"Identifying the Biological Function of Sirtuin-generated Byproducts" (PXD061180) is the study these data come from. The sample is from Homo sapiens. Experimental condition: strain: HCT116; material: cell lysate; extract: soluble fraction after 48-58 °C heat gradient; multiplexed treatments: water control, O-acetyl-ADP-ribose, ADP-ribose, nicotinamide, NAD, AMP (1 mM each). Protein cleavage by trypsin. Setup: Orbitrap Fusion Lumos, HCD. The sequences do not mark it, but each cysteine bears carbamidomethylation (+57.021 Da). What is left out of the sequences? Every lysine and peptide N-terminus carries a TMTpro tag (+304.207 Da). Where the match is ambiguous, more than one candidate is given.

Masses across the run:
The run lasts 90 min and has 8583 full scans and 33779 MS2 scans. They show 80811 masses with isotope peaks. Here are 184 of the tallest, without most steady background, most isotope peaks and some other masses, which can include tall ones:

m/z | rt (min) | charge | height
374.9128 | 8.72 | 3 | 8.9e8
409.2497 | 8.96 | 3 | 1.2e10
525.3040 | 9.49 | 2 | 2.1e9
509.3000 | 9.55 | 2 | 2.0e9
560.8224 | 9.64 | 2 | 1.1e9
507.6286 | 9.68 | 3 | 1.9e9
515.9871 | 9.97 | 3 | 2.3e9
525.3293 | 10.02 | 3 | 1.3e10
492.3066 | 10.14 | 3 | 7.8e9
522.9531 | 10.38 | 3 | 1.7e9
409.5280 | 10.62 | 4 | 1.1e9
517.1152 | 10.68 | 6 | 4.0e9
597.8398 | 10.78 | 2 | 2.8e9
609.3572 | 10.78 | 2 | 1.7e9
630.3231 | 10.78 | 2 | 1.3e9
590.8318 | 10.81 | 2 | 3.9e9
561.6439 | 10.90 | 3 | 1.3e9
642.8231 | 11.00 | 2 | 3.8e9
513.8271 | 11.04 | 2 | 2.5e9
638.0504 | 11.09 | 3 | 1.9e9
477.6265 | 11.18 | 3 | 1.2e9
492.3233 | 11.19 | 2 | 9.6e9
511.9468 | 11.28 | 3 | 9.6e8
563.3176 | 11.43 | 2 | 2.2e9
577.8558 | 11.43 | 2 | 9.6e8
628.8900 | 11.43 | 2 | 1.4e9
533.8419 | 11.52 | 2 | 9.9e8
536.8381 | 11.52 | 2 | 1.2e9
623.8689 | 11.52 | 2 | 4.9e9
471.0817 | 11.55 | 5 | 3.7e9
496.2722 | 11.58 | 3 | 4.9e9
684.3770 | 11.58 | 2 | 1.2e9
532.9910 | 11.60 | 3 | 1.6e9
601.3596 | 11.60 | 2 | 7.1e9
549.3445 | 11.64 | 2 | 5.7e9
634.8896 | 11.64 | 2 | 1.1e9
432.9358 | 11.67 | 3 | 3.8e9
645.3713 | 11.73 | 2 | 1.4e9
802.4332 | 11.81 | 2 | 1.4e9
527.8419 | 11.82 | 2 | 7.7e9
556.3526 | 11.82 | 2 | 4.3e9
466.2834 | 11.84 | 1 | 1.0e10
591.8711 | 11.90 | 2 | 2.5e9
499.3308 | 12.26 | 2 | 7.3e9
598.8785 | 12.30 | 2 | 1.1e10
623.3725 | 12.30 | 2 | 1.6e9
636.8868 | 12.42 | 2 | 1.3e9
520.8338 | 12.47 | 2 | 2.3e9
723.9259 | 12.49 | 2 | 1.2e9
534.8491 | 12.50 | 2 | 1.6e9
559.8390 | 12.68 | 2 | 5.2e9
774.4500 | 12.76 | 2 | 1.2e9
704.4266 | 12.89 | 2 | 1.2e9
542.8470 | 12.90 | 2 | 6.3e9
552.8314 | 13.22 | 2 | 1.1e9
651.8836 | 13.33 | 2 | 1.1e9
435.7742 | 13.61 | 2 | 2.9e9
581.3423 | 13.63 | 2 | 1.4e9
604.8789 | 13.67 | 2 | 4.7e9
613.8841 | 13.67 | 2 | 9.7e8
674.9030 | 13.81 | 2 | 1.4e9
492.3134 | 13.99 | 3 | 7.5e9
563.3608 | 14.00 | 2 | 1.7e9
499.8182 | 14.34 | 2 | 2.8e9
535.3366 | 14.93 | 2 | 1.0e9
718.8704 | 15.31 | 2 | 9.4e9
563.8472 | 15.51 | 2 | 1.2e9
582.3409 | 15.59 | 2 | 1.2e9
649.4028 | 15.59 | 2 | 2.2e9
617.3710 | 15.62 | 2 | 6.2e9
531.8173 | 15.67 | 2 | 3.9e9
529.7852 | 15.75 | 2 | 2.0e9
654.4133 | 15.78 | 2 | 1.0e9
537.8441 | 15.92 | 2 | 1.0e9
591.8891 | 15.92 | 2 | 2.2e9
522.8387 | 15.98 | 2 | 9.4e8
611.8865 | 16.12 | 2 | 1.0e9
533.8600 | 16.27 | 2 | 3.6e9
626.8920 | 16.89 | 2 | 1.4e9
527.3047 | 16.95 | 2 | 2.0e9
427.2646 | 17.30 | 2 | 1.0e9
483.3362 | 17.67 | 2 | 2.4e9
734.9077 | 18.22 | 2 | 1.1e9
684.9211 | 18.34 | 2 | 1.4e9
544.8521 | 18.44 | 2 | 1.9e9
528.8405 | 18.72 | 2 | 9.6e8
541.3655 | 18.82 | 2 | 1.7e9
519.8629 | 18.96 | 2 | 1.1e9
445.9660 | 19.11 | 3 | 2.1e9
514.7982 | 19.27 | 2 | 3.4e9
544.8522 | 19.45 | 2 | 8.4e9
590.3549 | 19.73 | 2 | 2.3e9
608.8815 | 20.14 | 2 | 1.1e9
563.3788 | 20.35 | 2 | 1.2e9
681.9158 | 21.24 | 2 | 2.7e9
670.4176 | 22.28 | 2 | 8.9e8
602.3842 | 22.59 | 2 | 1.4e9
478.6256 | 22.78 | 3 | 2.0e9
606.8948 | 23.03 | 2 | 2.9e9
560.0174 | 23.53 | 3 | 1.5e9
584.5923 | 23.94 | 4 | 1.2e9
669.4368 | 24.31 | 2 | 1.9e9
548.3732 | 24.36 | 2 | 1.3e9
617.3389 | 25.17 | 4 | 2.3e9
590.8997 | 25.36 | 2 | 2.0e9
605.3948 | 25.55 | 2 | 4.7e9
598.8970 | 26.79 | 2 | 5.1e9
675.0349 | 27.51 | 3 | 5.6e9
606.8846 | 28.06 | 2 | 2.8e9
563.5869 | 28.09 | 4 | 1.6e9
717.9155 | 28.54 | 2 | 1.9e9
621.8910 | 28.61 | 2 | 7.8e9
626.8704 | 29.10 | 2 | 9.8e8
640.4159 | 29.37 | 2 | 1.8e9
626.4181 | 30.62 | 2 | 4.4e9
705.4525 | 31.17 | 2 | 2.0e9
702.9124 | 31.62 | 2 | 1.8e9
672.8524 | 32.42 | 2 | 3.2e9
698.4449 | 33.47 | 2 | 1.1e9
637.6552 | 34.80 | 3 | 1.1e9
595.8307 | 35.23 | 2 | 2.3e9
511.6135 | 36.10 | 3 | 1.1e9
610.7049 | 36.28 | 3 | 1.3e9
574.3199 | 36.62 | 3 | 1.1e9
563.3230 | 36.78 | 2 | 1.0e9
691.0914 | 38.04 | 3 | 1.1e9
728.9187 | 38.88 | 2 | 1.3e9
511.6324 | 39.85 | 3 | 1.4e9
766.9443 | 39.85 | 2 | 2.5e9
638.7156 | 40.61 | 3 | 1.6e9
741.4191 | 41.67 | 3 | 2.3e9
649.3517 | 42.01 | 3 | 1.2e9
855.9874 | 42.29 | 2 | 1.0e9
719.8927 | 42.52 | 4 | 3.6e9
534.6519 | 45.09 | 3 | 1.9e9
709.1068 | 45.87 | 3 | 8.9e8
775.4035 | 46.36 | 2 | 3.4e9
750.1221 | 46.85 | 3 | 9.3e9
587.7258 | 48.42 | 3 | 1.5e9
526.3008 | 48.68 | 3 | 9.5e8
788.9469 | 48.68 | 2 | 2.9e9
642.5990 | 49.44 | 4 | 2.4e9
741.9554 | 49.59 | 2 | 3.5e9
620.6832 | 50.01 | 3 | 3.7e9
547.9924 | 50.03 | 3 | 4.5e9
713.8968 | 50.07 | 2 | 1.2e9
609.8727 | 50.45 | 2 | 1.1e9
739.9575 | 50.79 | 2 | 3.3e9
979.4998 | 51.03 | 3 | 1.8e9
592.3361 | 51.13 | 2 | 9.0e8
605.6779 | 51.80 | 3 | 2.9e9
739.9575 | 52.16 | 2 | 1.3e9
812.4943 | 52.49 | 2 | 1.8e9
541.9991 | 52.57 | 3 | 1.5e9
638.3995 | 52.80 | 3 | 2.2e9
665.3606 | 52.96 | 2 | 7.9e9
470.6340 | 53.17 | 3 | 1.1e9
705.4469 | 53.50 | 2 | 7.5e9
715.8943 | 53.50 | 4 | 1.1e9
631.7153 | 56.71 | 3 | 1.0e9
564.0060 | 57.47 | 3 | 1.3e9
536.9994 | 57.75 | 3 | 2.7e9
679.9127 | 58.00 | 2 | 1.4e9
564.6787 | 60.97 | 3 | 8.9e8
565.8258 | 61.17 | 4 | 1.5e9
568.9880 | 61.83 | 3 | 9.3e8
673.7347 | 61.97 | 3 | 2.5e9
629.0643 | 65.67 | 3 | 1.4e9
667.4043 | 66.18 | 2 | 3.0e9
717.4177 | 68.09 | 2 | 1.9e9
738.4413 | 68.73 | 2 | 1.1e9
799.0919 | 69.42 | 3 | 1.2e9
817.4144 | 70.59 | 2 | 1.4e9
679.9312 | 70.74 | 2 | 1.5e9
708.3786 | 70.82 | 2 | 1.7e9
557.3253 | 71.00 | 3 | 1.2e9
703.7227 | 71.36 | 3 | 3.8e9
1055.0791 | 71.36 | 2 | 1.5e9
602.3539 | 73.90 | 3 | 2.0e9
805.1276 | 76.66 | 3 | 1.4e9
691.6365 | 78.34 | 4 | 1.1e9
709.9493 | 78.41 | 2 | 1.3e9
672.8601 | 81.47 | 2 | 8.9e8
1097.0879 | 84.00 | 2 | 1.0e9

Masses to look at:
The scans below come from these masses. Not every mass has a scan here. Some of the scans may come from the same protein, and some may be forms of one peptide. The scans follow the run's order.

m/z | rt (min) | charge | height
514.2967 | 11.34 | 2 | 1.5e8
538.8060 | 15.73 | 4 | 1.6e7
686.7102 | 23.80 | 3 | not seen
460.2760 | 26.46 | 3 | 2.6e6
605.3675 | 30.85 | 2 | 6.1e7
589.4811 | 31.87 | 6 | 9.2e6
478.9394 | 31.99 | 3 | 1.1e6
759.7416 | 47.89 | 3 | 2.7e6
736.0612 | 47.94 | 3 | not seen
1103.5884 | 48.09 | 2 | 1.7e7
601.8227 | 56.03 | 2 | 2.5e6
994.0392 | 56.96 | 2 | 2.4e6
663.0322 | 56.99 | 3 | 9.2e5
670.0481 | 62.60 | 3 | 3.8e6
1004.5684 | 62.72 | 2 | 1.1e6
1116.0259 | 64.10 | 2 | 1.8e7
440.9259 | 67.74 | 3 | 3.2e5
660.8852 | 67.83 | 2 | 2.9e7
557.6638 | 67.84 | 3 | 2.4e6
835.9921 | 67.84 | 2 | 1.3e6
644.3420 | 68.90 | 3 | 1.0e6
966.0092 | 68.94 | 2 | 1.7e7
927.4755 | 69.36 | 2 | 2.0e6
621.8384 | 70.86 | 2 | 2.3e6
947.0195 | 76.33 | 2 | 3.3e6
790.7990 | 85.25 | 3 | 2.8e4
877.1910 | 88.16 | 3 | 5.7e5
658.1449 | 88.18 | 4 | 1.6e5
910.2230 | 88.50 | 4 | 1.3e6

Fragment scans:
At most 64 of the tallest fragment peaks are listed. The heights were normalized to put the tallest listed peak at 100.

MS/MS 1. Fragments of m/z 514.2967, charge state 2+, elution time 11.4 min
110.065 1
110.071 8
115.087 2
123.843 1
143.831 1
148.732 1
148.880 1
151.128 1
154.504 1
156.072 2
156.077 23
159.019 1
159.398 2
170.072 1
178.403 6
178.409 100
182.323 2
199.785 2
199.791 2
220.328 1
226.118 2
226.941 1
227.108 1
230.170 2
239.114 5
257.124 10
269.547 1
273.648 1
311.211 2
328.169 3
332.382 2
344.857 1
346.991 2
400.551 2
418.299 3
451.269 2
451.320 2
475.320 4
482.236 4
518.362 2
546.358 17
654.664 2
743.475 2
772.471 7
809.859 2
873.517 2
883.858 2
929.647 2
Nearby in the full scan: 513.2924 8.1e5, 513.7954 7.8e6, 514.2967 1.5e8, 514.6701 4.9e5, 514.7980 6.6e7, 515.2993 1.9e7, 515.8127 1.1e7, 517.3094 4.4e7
Interpreted peaks: 156.077 y1+, 257.124 y2+, 482.236 y4+, 418.299 b1+, 475.320 b2+, 546.358 b3+, 239.114 y2-H2O+, 518.362 a3+, 226.118 int. GAP, 110.071 imm H
Best candidate: LGAPQTH
Estimated confidence: 95%
From: EF-hand domain-containing protein D1 (EFHD1, Q9BUP0) (or a close relative)

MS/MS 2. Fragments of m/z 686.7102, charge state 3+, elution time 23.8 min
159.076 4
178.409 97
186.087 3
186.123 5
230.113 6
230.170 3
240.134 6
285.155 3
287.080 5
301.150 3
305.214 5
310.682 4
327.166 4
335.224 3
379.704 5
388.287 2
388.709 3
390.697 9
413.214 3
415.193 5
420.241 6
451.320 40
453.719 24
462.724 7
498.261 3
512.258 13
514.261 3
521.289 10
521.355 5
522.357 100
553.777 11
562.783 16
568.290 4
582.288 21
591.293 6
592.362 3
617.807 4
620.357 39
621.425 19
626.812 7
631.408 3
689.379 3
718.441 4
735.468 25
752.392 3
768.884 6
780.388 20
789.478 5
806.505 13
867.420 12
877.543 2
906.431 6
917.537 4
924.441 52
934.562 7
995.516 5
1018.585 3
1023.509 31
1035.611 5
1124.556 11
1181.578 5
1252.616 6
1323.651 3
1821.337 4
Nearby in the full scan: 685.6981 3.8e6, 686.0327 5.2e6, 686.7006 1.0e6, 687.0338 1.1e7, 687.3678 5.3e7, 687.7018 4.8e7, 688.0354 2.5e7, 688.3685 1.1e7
Interpreted peaks: 451.320 y1+, 522.357 y2+, 621.425 y3+, 735.468 y4+, 806.505 y5+, 877.543 y6+, 934.562 y7+, 1035.611 y8+, 420.241 b1+, 521.289 b2+, 620.357 b3+, 780.388 b4+, 867.420 b5+, 924.441 b6+, 1023.509 b7+, 1124.556 b8+, 1181.578 b9+, 1252.616 b10+, 1323.651 b11+, 718.441 y4-NH3+, 789.478 y5-NH3+, 917.537 y7-NH3+, 1018.585 y8-NH3+, 906.431 b6-H2O+, 592.362 a3+, 752.392 a4+, 995.516 a7+, 159.076 int. TG, 186.087 int. AN, 230.113 int. TGA, 285.155 int. ANV, 301.150 int. TGAA, 305.214 intact tag
Best candidate: DTVCSGVTGAANVAK
Estimated confidence: 99%
From: Perilipin-4 (PLIN4, Q96Q06)

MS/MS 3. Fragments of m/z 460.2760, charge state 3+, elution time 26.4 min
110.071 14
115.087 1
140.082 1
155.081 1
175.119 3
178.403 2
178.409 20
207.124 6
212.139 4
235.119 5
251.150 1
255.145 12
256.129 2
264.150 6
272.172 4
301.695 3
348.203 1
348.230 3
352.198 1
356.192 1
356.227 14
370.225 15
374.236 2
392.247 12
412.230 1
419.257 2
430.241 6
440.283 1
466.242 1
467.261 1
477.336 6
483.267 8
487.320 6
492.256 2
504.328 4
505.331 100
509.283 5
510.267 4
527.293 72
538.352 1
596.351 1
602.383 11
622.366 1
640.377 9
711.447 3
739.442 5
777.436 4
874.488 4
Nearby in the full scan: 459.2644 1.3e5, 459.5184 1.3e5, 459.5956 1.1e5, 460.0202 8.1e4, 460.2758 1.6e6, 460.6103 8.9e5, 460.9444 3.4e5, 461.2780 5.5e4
Interpreted peaks: 175.119 y1+, 272.172 y2+, 430.241 y4+, 527.293 y5+, 264.150 y5++, 640.377 y6+, 777.436 y7+, 874.488 y8+, 392.247 b1+, 505.331 b2+, 602.383 b3+, 739.442 b4+, 370.225 b4++, 255.145 y2-NH3+, 356.192 y3-NH3+, 412.230 y4-H2O+, 509.283 y5-H2O+, 510.267 y5-NH3+, 622.366 y6-H2O+, 487.320 b2-H2O+, 477.336 a2+, 711.447 a4+, 155.081 int. PG, 207.124 int. PH-CO, 235.119 int. PH, 251.150 int. HL, 256.129 int. PGT, 348.203 int. LPH, 110.071 imm H
Best candidate: SLPHLPGTPR
Estimated confidence: 99%
From: Ensconsin (MAP7, Q14244)

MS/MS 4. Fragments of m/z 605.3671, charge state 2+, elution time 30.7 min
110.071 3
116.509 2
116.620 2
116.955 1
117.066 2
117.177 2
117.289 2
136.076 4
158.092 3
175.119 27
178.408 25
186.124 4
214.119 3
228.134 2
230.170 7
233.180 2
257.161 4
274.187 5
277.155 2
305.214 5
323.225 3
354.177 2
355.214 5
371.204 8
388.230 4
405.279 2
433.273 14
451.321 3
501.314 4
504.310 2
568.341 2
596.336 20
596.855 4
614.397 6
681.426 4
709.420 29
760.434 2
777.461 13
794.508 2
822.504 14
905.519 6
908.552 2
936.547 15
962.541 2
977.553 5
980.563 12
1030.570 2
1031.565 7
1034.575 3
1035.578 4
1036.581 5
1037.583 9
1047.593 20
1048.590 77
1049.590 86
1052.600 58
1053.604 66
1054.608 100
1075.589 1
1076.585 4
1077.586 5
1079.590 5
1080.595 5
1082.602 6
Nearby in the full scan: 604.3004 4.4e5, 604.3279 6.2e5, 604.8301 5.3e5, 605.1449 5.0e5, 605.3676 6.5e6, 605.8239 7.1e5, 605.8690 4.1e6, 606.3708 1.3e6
Interpreted peaks: 175.119 y1+, 274.187 y2+, 388.230 y3+, 501.314 y4+, 614.397 y5+, 777.461 y6+, 433.273 b1+, 596.336 b2+, 709.420 b3+, 822.504 b4+, 936.547 b5+, 158.092 y1-NH3+, 257.161 y2-NH3+, 371.204 y3-NH3+, 760.434 y6-NH3+, 405.279 a1+, 568.341 a2+, 681.426 a3+, 794.508 a4+, 908.552 a5+, 596.855 parent-NH3++, 136.076 imm Y, 305.214 intact tag
Best candidate: QYLINVR
Estimated confidence: 99%
From: Poly(rC)-binding protein 2 (PCBP2, Q15366)

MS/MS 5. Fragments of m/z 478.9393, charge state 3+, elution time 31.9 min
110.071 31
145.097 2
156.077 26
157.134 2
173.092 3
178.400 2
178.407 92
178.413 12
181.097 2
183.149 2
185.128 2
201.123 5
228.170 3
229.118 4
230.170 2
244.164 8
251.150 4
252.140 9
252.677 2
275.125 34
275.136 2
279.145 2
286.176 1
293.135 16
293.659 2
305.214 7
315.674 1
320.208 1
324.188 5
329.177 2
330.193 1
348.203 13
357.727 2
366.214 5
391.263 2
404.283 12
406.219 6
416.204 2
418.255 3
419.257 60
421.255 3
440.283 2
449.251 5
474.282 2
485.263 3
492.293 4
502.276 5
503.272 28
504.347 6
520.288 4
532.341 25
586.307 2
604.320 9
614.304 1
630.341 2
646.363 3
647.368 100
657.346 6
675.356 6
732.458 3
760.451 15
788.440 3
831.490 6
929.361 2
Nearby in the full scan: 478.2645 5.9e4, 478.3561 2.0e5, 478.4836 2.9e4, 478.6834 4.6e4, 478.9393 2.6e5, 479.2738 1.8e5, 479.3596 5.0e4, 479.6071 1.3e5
Interpreted peaks: 156.077 y1+, 293.135 y2+, 406.219 y3+, 503.272 y4+, 252.140 y4++, 604.320 y5+, 675.356 y6+, 788.440 y7+, 419.257 b1+, 532.341 b2+, 647.368 b3+, 760.451 b4+, 831.490 b5+, 275.125 y2-H2O+, 485.263 y4-H2O+, 586.307 y5-H2O+, 293.659 y5-H2O++, 657.346 y6-H2O+, 329.177 y6-H2O++, 630.341 b3-NH3+, 391.263 a1+, 504.347 a2+, 732.458 a4+, 145.097 int. AT-CO, 157.134 int. LA-CO, 173.092 int. AT, 185.128 int. LA, 201.123 int. ID-CO, 229.118 int. ID, 251.150 int. LH, 286.176 int. LAT, 348.203 int. PLH, 449.251 int. TPLH, 110.071 imm H, 305.214 intact tag
Best candidate: NIDLATPLHH
Estimated confidence: 99%
From: Sec1 family domain-containing protein 1 (SCFD1, Q8WVM8)

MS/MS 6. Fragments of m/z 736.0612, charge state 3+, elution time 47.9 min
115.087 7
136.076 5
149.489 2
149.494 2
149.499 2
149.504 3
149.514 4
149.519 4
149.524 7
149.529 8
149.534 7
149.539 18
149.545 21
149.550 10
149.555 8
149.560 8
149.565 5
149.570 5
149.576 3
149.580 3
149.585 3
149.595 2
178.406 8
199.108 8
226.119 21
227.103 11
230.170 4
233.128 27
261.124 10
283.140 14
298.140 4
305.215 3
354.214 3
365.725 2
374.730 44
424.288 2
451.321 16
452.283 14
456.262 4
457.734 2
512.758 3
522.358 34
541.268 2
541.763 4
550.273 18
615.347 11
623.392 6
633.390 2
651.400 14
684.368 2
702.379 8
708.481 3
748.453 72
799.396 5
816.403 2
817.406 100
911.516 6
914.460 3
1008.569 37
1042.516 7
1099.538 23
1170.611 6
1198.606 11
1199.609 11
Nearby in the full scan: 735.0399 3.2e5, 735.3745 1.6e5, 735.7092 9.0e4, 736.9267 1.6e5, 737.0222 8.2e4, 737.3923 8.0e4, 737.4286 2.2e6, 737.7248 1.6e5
Interpreted peaks: 451.321 y1+, 522.358 y2+, 651.400 y3+, 748.453 y4+, 374.730 y4++, 911.516 y5+, 456.262 y5++, 1008.569 y6+, 452.283 b1+, 615.347 b2+, 702.379 b3+, 817.406 b4+, 914.460 b5+, 1042.516 b6+, 1099.538 b7+, 1198.606 b8+, 633.390 y3-H2O+, 365.725 y4-H2O++, 684.368 b3-H2O+, 799.396 b4-H2O+, 424.288 a1+, 1170.611 a8+, 199.108 int. PE-CO, 226.119 int. PQ, 227.103 int. PE, 233.128 int. PY-CO, 261.124 int. PY, 283.140 int. PQG, 298.140 int. PEA, 136.076 imm Y, 305.215 intact tag, 1199.609 b8+ isotope
Best candidate: FYSDPQGVPYPEAK
Estimated confidence: 99%
From: Heat shock protein 105 kDa (HSPH1, Q92598)

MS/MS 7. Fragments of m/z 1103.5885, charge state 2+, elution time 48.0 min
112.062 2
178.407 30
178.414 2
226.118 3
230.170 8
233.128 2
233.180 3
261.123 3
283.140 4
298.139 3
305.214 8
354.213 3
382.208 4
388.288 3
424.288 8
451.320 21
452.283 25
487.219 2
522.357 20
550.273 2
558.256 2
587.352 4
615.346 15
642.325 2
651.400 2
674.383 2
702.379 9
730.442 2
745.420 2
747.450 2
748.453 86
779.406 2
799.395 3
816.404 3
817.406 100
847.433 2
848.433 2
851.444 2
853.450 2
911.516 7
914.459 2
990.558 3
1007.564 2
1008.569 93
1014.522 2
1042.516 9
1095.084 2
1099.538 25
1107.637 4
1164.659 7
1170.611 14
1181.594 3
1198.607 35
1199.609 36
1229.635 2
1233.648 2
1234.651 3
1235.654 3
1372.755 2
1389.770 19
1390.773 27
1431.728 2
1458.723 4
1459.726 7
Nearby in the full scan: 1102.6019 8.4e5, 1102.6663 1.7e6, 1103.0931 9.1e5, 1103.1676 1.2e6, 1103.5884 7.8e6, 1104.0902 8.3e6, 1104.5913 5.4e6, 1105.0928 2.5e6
The same neutral mass as scan 6, at another charge and at about the same time. Shared peaks include scan 6's b7+, b8+, y1+, y2+, y3+, y4+, y5+ and y6+.
Interpreted peaks: 451.320 y1+, 522.357 y2+, 651.400 y3+, 748.453 y4+, 911.516 y5+, 1008.569 y6+, 1107.637 y7+, 1164.659 y8+, 1389.770 y10+, 452.283 b1+, 615.346 b2+, 702.379 b3+, 817.406 b4+, 914.459 b5+, 1042.516 b6+, 1099.538 b7+, 1198.607 b8+, 1458.723 b10+, 730.442 y4-H2O+, 990.558 y6-H2O+, 1372.755 y10-NH3+, 799.395 b4-H2O+, 424.288 a1+, 587.352 a2+, 674.383 a3+, 1014.522 a6+, 1170.611 a8+, 1095.084 parent-NH3++, 226.118 int. PQ, 233.128 int. PY-CO, 261.123 int. PY, 283.140 int. PQG, 298.139 int. PEA, 382.208 int. PQGV, 487.219 int. PYPE, 558.256 int. PYPEA, 642.325 int. PQGVPY, 305.214 intact tag, 1199.609 b8+ isotope, 1390.773 y10+ isotope, 1459.726 b10+ isotope
Best candidate: FYSDPQGVPYPEAK
Estimated confidence: 99%
From: Heat shock protein 105 kDa (HSPH1, Q92598)

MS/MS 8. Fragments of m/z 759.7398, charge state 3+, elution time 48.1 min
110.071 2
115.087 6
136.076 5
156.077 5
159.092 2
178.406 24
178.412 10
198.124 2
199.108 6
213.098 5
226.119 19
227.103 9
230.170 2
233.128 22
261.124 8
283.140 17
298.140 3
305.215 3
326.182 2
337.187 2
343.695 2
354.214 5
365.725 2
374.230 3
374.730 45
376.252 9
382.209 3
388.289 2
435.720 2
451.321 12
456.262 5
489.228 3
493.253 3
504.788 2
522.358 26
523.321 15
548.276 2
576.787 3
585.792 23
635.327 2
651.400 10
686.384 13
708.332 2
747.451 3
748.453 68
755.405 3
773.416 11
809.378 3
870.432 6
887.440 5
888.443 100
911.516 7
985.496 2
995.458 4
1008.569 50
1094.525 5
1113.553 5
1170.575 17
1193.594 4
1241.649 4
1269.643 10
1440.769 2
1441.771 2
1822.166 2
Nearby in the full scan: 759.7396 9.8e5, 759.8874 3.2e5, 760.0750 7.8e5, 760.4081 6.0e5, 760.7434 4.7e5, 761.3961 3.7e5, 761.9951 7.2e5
Compared with scan 7, the neutral mass is about 71.04 Da heavier. Shared peaks include scan 7's y1+, y2+, y3+, y4+, y5+ and y6+. Moved by the same mass: scan 7's b1+ to 523.321 (b2+ here), b2+ to 686.384 (b3+ here), b3+ to 773.416 (b4+ here), b4+ to 888.443 (b5+ here), b5+ to 985.496 (b6+ here).
Interpreted peaks: 451.321 y1+, 522.358 y2+, 651.400 y3+, 748.453 y4+, 374.730 y4++, 911.516 y5+, 456.262 y5++, 1008.569 y6+, 504.788 y6++, 376.252 b1+, 523.321 b2+, 686.384 b3+, 773.416 b4+, 888.443 b5+, 985.496 b6+, 1113.553 b7+, 1170.575 b8+, 1269.643 b9+, 365.725 y4-H2O++, 755.405 b4-H2O+, 870.432 b5-H2O+, 1241.649 a9+, 198.124 int. PQ-CO, 199.108 int. PE-CO, 226.119 int. PQ, 227.103 int. PE, 233.128 int. PY-CO, 261.124 int. PY, 283.140 int. PQG, 298.140 int. PEA, 382.209 int. PQGV, 136.076 imm Y, 305.215 intact tag
Best candidate: AFYSDPQGVPYPEAK
Estimated confidence: 99%
From: Heat shock protein 105 kDa (HSPH1, Q92598)

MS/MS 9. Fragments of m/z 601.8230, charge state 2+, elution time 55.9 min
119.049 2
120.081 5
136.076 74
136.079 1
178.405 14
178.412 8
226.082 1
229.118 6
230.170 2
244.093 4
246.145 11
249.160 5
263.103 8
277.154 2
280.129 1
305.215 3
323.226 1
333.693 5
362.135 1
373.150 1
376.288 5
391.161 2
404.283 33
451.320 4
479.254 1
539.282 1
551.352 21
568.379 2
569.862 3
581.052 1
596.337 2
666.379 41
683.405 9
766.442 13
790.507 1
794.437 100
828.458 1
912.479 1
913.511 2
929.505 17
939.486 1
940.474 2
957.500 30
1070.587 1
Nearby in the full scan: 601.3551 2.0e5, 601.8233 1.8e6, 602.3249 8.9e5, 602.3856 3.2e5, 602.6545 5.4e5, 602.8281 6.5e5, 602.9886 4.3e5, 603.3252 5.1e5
Interpreted peaks: 246.145 y2+, 404.283 b1+, 551.352 b2+, 666.379 b3+, 794.437 b4+, 957.500 b5+, 1070.587 b6+, 229.118 y2-NH3+, 939.486 b5-H2O+, 940.474 b5-NH3+, 376.288 a1+, 766.442 a4+, 929.505 a5+, 244.093 int. DQ, 249.160 int. YL-CO, 263.103 int. FD, 277.154 int. YL, 391.161 int. FDQ, 120.081 imm F, 136.076 imm Y, 305.215 intact tag
Best candidate: VFDQYLN
Estimated confidence: 99%
From: Sec1 family domain-containing protein 1 (SCFD1, Q8WVM8)

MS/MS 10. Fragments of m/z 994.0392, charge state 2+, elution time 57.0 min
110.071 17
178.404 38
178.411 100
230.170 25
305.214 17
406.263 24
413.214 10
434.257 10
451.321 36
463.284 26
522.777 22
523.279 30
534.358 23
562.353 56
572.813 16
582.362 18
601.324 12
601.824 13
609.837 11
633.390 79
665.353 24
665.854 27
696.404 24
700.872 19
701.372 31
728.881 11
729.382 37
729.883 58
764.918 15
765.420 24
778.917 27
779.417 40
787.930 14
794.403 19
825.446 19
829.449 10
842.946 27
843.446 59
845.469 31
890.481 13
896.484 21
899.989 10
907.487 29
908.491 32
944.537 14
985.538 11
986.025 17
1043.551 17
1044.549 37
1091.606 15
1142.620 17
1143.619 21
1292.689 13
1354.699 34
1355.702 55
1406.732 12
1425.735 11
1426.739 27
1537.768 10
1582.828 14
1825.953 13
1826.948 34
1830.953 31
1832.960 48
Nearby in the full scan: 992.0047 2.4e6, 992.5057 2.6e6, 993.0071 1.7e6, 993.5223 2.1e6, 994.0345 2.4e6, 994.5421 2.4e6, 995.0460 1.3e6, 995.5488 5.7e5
Interpreted peaks: 451.321 y1+, 582.362 y2+, 696.404 y3+, 825.446 y4+, 896.484 y5+, 1043.551 y6+, 1142.620 y7+, 1354.699 y9+, 1425.735 y10+, 406.263 b1+, 463.284 b2+, 562.353 b3+, 633.390 b4+, 845.469 b6+, 944.537 b7+, 1091.606 b8+, 534.358 a3+, 985.538 parent-NH3++, 305.214 intact tag, 1143.619 y7+ isotope, 1355.702 y9+ isotope
Best candidate: TGVAPDVFAENMK
Estimated confidence: 90%
From: Hydroxymethylglutaryl-CoA synthase, cytoplasmic (HMGCS1, Q01581)

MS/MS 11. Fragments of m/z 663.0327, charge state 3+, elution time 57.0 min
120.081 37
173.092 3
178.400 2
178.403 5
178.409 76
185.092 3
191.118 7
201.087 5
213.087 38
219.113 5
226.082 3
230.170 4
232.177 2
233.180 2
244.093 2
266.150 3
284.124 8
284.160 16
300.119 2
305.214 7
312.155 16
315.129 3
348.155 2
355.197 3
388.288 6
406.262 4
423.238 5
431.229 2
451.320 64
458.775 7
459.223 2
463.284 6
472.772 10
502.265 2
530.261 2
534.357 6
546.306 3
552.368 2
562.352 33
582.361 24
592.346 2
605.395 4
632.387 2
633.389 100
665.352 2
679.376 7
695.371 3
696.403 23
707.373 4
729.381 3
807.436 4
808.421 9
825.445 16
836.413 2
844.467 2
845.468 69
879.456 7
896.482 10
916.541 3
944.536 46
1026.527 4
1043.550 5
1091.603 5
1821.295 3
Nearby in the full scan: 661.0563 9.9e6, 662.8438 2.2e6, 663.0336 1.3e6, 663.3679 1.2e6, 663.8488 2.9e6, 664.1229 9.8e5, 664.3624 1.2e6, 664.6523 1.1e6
Same neutral mass as scan 10, in a different charge state and at about the same time. The peaks in common include that scan's b7+, b8+, y1+, y2+, y3+, y4+, y5+ and y6+.
Interpreted peaks: 451.320 y1+, 582.361 y2+, 696.403 y3+, 825.445 y4+, 896.482 y5+, 1043.550 y6+, 406.262 b1+, 463.284 b2+, 562.352 b3+, 633.389 b4+, 845.468 b6+, 944.536 b7+, 1091.603 b8+, 679.376 y3-NH3+, 807.436 y4-H2O+, 808.421 y4-NH3+, 879.456 y5-NH3+, 1026.527 y6-NH3+, 534.357 a3+, 605.395 a4+, 916.541 a7+, 173.092 int. AE-CO, 185.092 int. PD-CO, 191.118 int. FA-CO, 201.087 int. AE, 213.087 int. PD, 219.113 int. FA, 226.082 int. EN-H2O, 244.093 int. EN, 284.124 int. APD, 312.155 int. PDV, 315.129 int. AEN, 348.155 int. FAE, 459.223 int. PDVF, 530.261 int. PDVFA, 120.081 imm F, 305.214 intact tag
Best candidate: TGVAPDVFAENMK
Estimated confidence: 99%
From: Hydroxymethylglutaryl-CoA synthase, cytoplasmic (HMGCS1, Q01581)

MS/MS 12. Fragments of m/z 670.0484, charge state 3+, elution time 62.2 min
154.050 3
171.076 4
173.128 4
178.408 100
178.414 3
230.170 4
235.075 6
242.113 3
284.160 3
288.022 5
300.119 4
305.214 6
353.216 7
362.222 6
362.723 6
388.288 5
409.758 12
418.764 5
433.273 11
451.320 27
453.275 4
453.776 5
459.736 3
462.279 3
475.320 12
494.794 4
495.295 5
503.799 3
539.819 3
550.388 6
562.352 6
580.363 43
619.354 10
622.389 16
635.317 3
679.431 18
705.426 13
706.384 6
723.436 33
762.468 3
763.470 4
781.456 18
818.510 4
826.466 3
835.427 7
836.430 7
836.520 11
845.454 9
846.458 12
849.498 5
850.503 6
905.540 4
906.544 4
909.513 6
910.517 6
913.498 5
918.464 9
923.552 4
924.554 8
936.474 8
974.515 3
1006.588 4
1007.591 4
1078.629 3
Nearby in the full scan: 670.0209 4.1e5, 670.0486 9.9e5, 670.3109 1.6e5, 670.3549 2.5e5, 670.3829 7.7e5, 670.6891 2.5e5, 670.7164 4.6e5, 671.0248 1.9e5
Interpreted peaks: 451.320 y1+, 580.363 y2+, 679.431 y3+, 826.466 y4+, 913.498 y5+, 475.320 b2+, 622.389 b3+, 723.436 b4+, 836.520 b5+, 923.552 b6+, 562.352 y2-H2O+, 762.468 y4-CH4SO+, 849.498 y5-CH4SO+, 705.426 b4-H2O+, 818.510 b5-H2O+, 905.540 b6-H2O+, 1006.588 b7-H2O+, 305.214 intact tag, 850.503 y5-CH4SO+ isotope, 906.544 b6-H2O+ isotope, 1007.591 b7-H2O+ isotope
Best candidate: GIFTISTASM(ox)VEK
Estimated confidence: 99%
From: Heat shock protein 105 kDa (HSPH1, Q92598)

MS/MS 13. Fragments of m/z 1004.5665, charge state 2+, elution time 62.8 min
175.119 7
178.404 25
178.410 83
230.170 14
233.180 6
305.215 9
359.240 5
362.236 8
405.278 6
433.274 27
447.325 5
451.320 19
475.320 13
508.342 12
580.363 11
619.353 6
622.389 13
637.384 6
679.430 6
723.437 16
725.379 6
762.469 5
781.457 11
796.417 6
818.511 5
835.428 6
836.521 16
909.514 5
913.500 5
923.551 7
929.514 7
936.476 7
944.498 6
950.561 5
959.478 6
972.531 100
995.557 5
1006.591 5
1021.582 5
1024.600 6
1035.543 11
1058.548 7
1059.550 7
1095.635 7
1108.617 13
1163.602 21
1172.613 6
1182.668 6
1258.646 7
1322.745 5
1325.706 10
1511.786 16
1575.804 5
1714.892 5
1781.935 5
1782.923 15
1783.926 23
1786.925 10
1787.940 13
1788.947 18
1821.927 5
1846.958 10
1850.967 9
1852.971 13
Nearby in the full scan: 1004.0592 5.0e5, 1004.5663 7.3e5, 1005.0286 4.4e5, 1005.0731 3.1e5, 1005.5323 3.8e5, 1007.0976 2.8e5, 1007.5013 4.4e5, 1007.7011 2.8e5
Same neutral mass as scan 12, in a different charge state. Shared peaks include that scan's b3+, b4+, b5+, b6+, y1+, y2+, y3+ and y5+.
Interpreted peaks: 451.320 y1+, 580.363 y2+, 679.430 y3+, 913.500 y5+, 1172.613 y8+, 362.236 b1+, 475.320 b2+, 622.389 b3+, 723.437 b4+, 836.521 b5+, 923.551 b6+, 1024.600 b7+, 1095.635 b8+, 1182.668 b9+, 762.469 y4-CH4SO+, 1021.582 y7-CH4SO+, 1108.617 y8-CH4SO+, 1322.745 y10-CH4SO+, 818.511 b5-H2O+, 1006.591 b7-H2O+, 447.325 a2+, 995.557 parent-H2O++, 305.215 intact tag
Best candidate: GIFTISTASM(ox)VEK
Estimated confidence: 99%
From: Heat shock protein 105 kDa (HSPH1, Q92598)

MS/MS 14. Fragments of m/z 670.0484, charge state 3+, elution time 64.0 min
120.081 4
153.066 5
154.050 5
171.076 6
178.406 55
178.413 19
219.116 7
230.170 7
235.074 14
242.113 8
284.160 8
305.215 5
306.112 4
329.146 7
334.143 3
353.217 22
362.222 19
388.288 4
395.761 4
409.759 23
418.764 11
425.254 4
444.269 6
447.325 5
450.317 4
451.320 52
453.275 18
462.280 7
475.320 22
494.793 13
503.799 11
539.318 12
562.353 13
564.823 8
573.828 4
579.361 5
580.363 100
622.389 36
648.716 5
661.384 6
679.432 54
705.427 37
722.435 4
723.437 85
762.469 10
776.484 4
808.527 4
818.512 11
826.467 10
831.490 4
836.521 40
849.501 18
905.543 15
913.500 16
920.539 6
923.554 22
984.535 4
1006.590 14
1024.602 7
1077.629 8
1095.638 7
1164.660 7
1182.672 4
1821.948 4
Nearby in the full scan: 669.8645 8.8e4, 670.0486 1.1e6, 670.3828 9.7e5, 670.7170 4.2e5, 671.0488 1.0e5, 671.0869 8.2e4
Same precursor as scan 12, but 2 min later. The peaks in common include scan 12's b4+, b5+, b6+, y1+, y2+, y3+, y4+ and y5+.
Interpreted peaks: 451.320 y1+, 580.363 y2+, 679.432 y3+, 826.467 y4+, 913.500 y5+, 984.535 y6+, 475.320 b2+, 622.389 b3+, 723.437 b4+, 836.521 b5+, 923.554 b6+, 1024.602 b7+, 1095.638 b8+, 1182.672 b9+, 562.353 y2-H2O+, 762.469 y4-CH4SO+, 849.501 y5-CH4SO+, 920.539 y6-CH4SO+, 705.427 b4-H2O+, 818.512 b5-H2O+, 905.543 b6-H2O+, 1006.590 b7-H2O+, 1077.629 b8-H2O+, 1164.660 b9-H2O+, 447.325 a2+, 808.527 a5+, 648.716 parent-CH4SO+++, 235.074 int. SM(ox), 306.112 int. ASM(ox), 334.143 int. SM(ox)V, 120.081 imm F, 305.215 intact tag
Best candidate: GIFTISTASM(ox)VEK
Estimated confidence: 99%
From: Heat shock protein 105 kDa (HSPH1, Q92598)

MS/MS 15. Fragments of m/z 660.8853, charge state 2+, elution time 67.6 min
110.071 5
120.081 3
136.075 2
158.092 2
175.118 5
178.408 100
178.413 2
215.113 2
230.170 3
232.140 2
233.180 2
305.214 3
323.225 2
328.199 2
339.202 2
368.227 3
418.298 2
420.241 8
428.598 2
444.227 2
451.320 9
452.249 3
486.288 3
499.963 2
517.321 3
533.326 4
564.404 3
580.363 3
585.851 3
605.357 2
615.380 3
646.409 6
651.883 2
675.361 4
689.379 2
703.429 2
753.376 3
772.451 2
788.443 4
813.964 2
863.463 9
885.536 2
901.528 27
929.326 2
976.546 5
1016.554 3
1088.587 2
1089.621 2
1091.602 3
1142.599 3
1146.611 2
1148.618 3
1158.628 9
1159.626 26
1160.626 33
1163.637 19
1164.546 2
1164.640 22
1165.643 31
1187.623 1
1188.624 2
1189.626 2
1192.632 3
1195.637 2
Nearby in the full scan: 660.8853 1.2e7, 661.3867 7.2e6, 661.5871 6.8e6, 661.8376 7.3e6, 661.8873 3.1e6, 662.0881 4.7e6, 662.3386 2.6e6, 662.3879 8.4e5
Interpreted peaks: 175.118 y1+, 232.140 y2+, 675.361 y6+, 788.443 y7+, 901.528 y8+, 420.241 b1+, 533.326 b2+, 646.409 b3+, 703.429 b4+, 863.463 b5+, 976.546 b6+, 1089.621 b7+, 158.092 y1-NH3+, 215.113 y2-NH3+, 328.199 y3-NH3+, 651.883 parent-H2O++, 305.214 intact tag
Best candidate: DLIGCIIGR
Estimated confidence: 99%
From: Poly(rC)-binding protein 2 (PCBP2, Q15366) (or a close relative)

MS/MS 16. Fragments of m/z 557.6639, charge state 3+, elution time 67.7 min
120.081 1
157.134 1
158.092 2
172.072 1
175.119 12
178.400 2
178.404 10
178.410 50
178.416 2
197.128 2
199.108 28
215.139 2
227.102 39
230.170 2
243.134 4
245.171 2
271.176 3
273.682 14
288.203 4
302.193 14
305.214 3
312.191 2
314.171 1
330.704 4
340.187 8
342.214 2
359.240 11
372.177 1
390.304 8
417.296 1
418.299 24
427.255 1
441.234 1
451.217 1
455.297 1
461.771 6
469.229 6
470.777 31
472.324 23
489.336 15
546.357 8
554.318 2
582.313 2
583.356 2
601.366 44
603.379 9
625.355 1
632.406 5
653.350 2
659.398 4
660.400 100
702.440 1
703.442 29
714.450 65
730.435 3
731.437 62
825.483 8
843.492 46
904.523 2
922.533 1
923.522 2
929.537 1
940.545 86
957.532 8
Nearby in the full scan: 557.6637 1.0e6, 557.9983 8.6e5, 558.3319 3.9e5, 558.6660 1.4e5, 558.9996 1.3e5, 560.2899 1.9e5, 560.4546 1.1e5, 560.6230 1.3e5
Interpreted peaks: 175.119 y1+, 288.203 y2+, 359.240 y3+, 472.324 y4+, 601.366 y5+, 714.450 y6+, 843.492 y7+, 940.545 y8+, 470.777 y8++, 418.299 b1+, 489.336 b2+, 546.357 b3+, 603.379 b4+, 660.400 b5+, 731.437 b6+, 957.532 b8+, 158.092 y1-NH3+, 271.176 y2-NH3+, 342.214 y3-NH3+, 455.297 y4-NH3+, 583.356 y5-H2O+, 825.483 y7-H2O+, 922.533 y8-H2O+, 923.522 y8-NH3+, 461.771 y8-H2O++, 390.304 a1+, 632.406 a5+, 703.442 a6+, 929.537 a8+, 172.072 int. GGG, 199.108 int. PE-CO, 215.139 int. EI-CO, 227.102 int. PE, 243.134 int. EI, 314.171 int. ELA, 340.187 int. PEI, 372.177 int. EIE, 427.255 int. IELA, 469.229 int. PEIE, 582.313 int. PEIEL, 653.350 int. PEIELA, 305.214 intact tag
Best candidate: IAGGGAPEIELALR
Estimated confidence: 99%
From: T-complex protein 1 subunit delta (CCT4, P50991)

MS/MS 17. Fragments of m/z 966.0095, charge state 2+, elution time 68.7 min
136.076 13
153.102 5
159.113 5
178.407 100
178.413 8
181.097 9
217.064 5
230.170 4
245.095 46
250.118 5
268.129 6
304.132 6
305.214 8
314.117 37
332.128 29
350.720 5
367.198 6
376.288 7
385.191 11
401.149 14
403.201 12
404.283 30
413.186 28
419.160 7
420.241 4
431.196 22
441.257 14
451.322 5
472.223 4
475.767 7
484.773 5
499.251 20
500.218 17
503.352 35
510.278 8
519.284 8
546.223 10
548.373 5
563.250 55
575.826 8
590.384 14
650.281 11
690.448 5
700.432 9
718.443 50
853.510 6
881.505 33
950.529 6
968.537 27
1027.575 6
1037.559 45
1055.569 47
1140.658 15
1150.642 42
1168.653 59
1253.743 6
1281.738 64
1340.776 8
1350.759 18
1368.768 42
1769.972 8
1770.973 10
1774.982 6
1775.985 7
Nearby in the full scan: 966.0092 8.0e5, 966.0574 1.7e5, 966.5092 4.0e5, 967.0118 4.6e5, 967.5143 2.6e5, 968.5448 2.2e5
Interpreted peaks: 563.250 y5+, 650.281 y6+, 404.283 b1+, 503.352 b2+, 590.384 b3+, 718.443 b4+, 881.505 b5+, 968.537 b6+, 1055.569 b7+, 1168.653 b8+, 1281.738 b9+, 1368.768 b10+, 499.251 y5-CH4SO+, 546.223 y5-NH3+, 700.432 b4-H2O+, 950.529 b6-H2O+, 1037.559 b7-H2O+, 1150.642 b8-H2O+, 1350.759 b10-H2O+, 376.288 a1+, 690.448 a4+, 853.510 a5+, 1027.575 a7+, 1140.658 a8+, 1253.743 a9+, 1340.776 a10+, 245.095 int. PM(ox), 314.117 int. SPM(ox)-H2O, 332.128 int. SPM(ox), 419.160 int. SPM(ox)S, 431.196 int. PM(ox)SV, 136.076 imm Y, 305.214 intact tag
Best candidate: VVSQYSSLLSPM(ox)SVN
Estimated confidence: 95%
From: T-complex protein 1 subunit delta (CCT4, P50991)

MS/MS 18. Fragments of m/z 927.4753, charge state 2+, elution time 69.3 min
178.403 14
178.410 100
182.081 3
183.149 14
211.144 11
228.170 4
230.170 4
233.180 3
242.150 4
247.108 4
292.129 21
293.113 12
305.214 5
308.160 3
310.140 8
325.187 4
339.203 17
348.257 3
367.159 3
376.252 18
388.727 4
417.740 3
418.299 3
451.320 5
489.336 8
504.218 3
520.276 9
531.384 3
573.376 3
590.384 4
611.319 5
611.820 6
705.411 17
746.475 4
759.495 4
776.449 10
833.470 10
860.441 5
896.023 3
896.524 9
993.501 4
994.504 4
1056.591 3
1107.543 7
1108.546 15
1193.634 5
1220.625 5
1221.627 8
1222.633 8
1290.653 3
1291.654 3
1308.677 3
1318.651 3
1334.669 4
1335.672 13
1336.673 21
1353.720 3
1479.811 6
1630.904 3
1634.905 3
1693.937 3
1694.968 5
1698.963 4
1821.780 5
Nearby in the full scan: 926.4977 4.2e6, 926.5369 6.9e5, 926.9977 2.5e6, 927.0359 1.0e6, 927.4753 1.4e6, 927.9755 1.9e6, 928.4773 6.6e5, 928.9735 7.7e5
Interpreted peaks: 182.081 y1+, 310.140 y2+, 520.276 y4+, 376.252 b1+, 489.336 b2+, 590.384 b3+, 705.411 b4+, 776.449 b5+, 833.470 b6+, 993.501 b7+, 1107.543 b8+, 1220.625 b9+, 1334.669 b10+, 292.129 y2-H2O+, 293.113 y2-NH3+, 348.257 a1+, 325.187 int. LNP, 339.203 int. PLQ, 305.214 intact tag, 994.504 b7+ isotope
Best candidate: ALTDAGCNLNPLQY
Estimated confidence: 99%
From: Sec1 family domain-containing protein 1 (SCFD1, Q8WVM8)

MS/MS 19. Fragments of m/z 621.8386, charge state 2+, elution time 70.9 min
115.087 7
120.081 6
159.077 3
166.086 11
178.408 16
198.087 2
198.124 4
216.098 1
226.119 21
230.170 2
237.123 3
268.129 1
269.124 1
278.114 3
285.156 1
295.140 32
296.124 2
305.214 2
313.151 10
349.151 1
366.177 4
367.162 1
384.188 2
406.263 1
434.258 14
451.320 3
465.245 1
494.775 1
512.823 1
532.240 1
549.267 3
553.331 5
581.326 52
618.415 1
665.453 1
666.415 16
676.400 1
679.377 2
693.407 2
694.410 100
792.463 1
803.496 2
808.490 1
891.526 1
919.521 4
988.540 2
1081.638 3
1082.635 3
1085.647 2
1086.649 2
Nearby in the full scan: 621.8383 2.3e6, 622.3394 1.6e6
Interpreted peaks: 166.086 y1+, 237.123 y2+, 549.267 y5+, 434.258 b1+, 581.326 b2+, 694.410 b3+, 919.521 b5+, 532.240 y5-NH3+, 676.400 b3-H2O+, 988.540 b6-H2O+, 406.263 a1+, 553.331 a2+, 666.415 a3+, 891.526 a5+, 159.077 int. SA, 198.087 int. QS-H2O, 198.124 int. PQ-CO, 216.098 int. QS, 226.119 int. PQ, 295.140 int. PQS-H2O, 313.151 int. PQS, 384.188 int. PQSA, 120.081 imm F, 305.214 intact tag
Best candidate: EFLPQSAF
Estimated confidence: 99%
From: Lysosomal acid lipase/cholesteryl ester hydrolase (LIPA, P38571)

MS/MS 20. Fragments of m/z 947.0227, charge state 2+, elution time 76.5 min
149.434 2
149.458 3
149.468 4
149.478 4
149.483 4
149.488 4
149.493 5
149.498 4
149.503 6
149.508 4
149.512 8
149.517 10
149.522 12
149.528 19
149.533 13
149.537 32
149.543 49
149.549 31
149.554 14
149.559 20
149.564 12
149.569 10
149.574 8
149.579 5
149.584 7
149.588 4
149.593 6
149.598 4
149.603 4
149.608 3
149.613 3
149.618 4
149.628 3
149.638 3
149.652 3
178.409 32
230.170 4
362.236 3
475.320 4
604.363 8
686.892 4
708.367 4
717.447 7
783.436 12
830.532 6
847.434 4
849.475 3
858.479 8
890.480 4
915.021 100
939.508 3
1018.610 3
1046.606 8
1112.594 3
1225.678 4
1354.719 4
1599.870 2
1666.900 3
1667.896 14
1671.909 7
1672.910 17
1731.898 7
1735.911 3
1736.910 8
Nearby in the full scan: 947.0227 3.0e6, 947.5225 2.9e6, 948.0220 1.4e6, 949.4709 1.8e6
Interpreted peaks: 847.434 y7+, 362.236 b1+, 475.320 b2+, 604.363 b3+, 717.447 b4+, 830.532 b5+, 1046.606 b7+, 783.436 y7-CH4SO+, 1112.594 y10-CH4SO+, 1225.678 y11-CH4SO+, 1354.719 y12-CH4SO+, 1018.610 a7+, 915.021 parent-CH4SO++
Best candidate: GIEILTDM(ox)SRPVEL
Estimated confidence: 55%
Competing matches: another sequence or form - 45%
From: T-complex protein 1 subunit delta (CCT4, P50991), if the peptide is right

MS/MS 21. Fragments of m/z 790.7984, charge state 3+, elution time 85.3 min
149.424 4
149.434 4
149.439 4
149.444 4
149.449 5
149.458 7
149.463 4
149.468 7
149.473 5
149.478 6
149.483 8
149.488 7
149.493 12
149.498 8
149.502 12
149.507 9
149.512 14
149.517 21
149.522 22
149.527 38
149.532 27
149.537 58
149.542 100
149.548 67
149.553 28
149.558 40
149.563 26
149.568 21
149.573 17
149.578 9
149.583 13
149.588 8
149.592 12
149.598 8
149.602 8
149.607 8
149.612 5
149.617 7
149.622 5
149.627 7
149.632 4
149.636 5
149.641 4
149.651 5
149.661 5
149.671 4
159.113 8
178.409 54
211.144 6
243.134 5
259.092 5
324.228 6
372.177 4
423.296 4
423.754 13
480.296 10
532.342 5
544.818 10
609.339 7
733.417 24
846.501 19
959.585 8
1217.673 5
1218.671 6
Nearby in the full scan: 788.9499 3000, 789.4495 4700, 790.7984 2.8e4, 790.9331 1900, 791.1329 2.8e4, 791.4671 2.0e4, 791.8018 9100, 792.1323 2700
Interpreted peaks: 532.342 b3+, 733.417 b5+, 846.501 b6+, 959.585 b7+, 1217.673 b9+, 1218.671 b9+ isotope
Best candidate: GGISNILEELVVQPLLVSVS
Estimated confidence: 80%
Competing matches: another sequence or form - 20%
From: T-complex protein 1 subunit delta (CCT4, P50991), if the peptide is right

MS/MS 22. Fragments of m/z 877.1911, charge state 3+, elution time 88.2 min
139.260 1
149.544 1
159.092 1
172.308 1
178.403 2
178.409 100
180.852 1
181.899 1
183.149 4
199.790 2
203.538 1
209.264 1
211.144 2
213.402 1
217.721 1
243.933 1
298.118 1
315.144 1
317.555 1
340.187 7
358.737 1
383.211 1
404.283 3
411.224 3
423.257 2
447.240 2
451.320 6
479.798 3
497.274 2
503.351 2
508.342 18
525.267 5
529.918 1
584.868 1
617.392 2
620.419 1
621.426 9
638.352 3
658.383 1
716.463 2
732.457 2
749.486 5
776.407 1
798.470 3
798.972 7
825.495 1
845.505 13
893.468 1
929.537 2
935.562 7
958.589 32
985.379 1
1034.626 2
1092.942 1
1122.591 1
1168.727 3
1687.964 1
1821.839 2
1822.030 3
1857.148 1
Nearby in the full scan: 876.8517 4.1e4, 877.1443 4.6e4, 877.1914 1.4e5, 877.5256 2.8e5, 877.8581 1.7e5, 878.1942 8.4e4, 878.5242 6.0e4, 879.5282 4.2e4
Interpreted peaks: 451.320 y1+, 508.342 y2+, 621.426 y3+, 749.486 y4+, 935.562 y5+, 1034.626 y6+, 404.283 b1+, 503.351 b2+, 617.392 b3+, 716.463 b4+, 845.505 b5+, 958.589 b6+, 1168.727 b8+, 732.457 y4-NH3+, 658.383 y9-NH3++, 340.187 int. ELP, 411.224 int. PIEA, 525.267 int. PIEAN, 638.352 int. PIEANL, 159.092 imm W
Best candidate: VVNVELPIEANLVWQLGK
Estimated confidence: 99%
From: Heat shock protein 105 kDa (HSPH1, Q92598)

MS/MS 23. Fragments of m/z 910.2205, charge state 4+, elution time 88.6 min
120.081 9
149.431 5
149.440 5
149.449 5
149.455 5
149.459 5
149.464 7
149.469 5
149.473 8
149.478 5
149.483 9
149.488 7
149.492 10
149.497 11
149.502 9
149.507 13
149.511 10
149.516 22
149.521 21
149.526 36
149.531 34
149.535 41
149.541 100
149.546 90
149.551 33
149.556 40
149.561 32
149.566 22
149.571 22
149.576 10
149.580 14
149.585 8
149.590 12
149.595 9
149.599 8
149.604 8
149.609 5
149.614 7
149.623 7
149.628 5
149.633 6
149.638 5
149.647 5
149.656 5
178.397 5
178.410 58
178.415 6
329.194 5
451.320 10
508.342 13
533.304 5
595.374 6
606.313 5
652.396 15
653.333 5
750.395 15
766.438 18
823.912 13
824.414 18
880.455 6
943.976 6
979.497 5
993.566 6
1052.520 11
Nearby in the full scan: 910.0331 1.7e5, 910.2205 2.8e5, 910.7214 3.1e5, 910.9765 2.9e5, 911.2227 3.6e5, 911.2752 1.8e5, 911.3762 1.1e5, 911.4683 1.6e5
Interpreted peaks: 451.320 y1+, 508.342 y2+, 595.374 y3+, 652.396 y4+, 766.438 y5+, 993.566 y7+, 533.304 b7++, 750.395 b11++, 823.912 b12++, 880.455 b13++, 1052.520 b17++, 943.976 b15-NH3++, 120.081 imm F, 824.414 b12++ isotope
Best candidate: PVAHIDQFTADM(ox)LGSAELAEEVNLNGSGK
Estimated confidence: 90%
From: T-complex protein 1 subunit delta (CCT4, P50991)

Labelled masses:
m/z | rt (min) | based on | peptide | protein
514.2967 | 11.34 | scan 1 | LGAPQTH | EFHD1 (or a close relative)
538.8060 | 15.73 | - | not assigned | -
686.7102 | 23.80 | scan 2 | DTVCSGVTGAANVAK | PLIN4
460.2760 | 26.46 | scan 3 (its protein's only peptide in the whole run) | SLPHLPGTPR | MAP7 (rests on one peptide)
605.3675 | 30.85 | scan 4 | QYLINVR | PCBP2
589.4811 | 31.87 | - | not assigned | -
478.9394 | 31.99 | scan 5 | NIDLATPLHH | SCFD1
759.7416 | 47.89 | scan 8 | AFYSDPQGVPYPEAK | HSPH1
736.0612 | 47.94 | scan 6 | FYSDPQGVPYPEAK | HSPH1
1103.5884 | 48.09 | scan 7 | FYSDPQGVPYPEAK | HSPH1
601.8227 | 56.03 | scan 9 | VFDQYLN | SCFD1
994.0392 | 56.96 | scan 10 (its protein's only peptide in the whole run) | TGVAPDVFAENMK | HMGCS1 (rests on one peptide)
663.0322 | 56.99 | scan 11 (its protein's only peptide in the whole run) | TGVAPDVFAENMK | HMGCS1 (rests on one peptide)
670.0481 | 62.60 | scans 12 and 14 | GIFTISTASM(ox)VEK | HSPH1
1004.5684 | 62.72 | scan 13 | GIFTISTASM(ox)VEK | HSPH1
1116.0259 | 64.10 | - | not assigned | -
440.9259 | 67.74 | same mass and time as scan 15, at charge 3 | DLIGCIIGR | PCBP2 (or a close relative)
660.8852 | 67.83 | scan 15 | DLIGCIIGR | PCBP2 (or a close relative)
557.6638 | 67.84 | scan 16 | IAGGGAPEIELALR | CCT4
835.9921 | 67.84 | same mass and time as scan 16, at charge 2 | IAGGGAPEIELALR | CCT4
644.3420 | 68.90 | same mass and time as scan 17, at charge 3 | VVSQYSSLLSPM(ox)SVN | CCT4
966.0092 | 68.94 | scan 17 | VVSQYSSLLSPM(ox)SVN | CCT4
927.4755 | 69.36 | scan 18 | ALTDAGCNLNPLQY | SCFD1
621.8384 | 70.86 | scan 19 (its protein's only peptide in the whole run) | EFLPQSAF | LIPA (rests on one peptide)
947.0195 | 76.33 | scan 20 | GIEILTDM(ox)SRPVEL (uncertain) | CCT4, if the peptide is right
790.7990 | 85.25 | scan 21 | GGISNILEELVVQPLLVSVS (uncertain) | CCT4, if the peptide is right
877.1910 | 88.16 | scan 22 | VVNVELPIEANLVWQLGK | HSPH1
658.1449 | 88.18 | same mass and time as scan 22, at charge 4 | VVNVELPIEANLVWQLGK | HSPH1
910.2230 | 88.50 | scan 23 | PVAHIDQFTADM(ox)LGSAELAEEVNLNGSGK | CCT4

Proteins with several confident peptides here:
- Scans 4 and 15: 2 peptides of Poly(rC)-binding protein 2 (PCBP2, Q15366). These scans cover residues 297-305 and 348-354 of its 365 residues. 1 of the peptides could also come from a close relative.
- Scans 5, 9 and 18: 3 peptides of Sec1 family domain-containing protein 1 (SCFD1, Q8WVM8). These scans cover residues 146-152, 264-273 and 479-492 of its 642 residues.
- Scans 6, 7, 8, 12, 13, 14 and 22: 4 peptides of Heat shock protein 105 kDa (HSPH1, Q92598). These scans cover residues 444-458, 488-500 and 591-608 of its 858 residues.
- Scans 16, 17 and 23: 3 peptides of T-complex protein 1 subunit delta (CCT4, P50991). These scans cover residues 175-189, 344-372 and 422-435 of its 539 residues. Scans 20 and 21 may belong here too.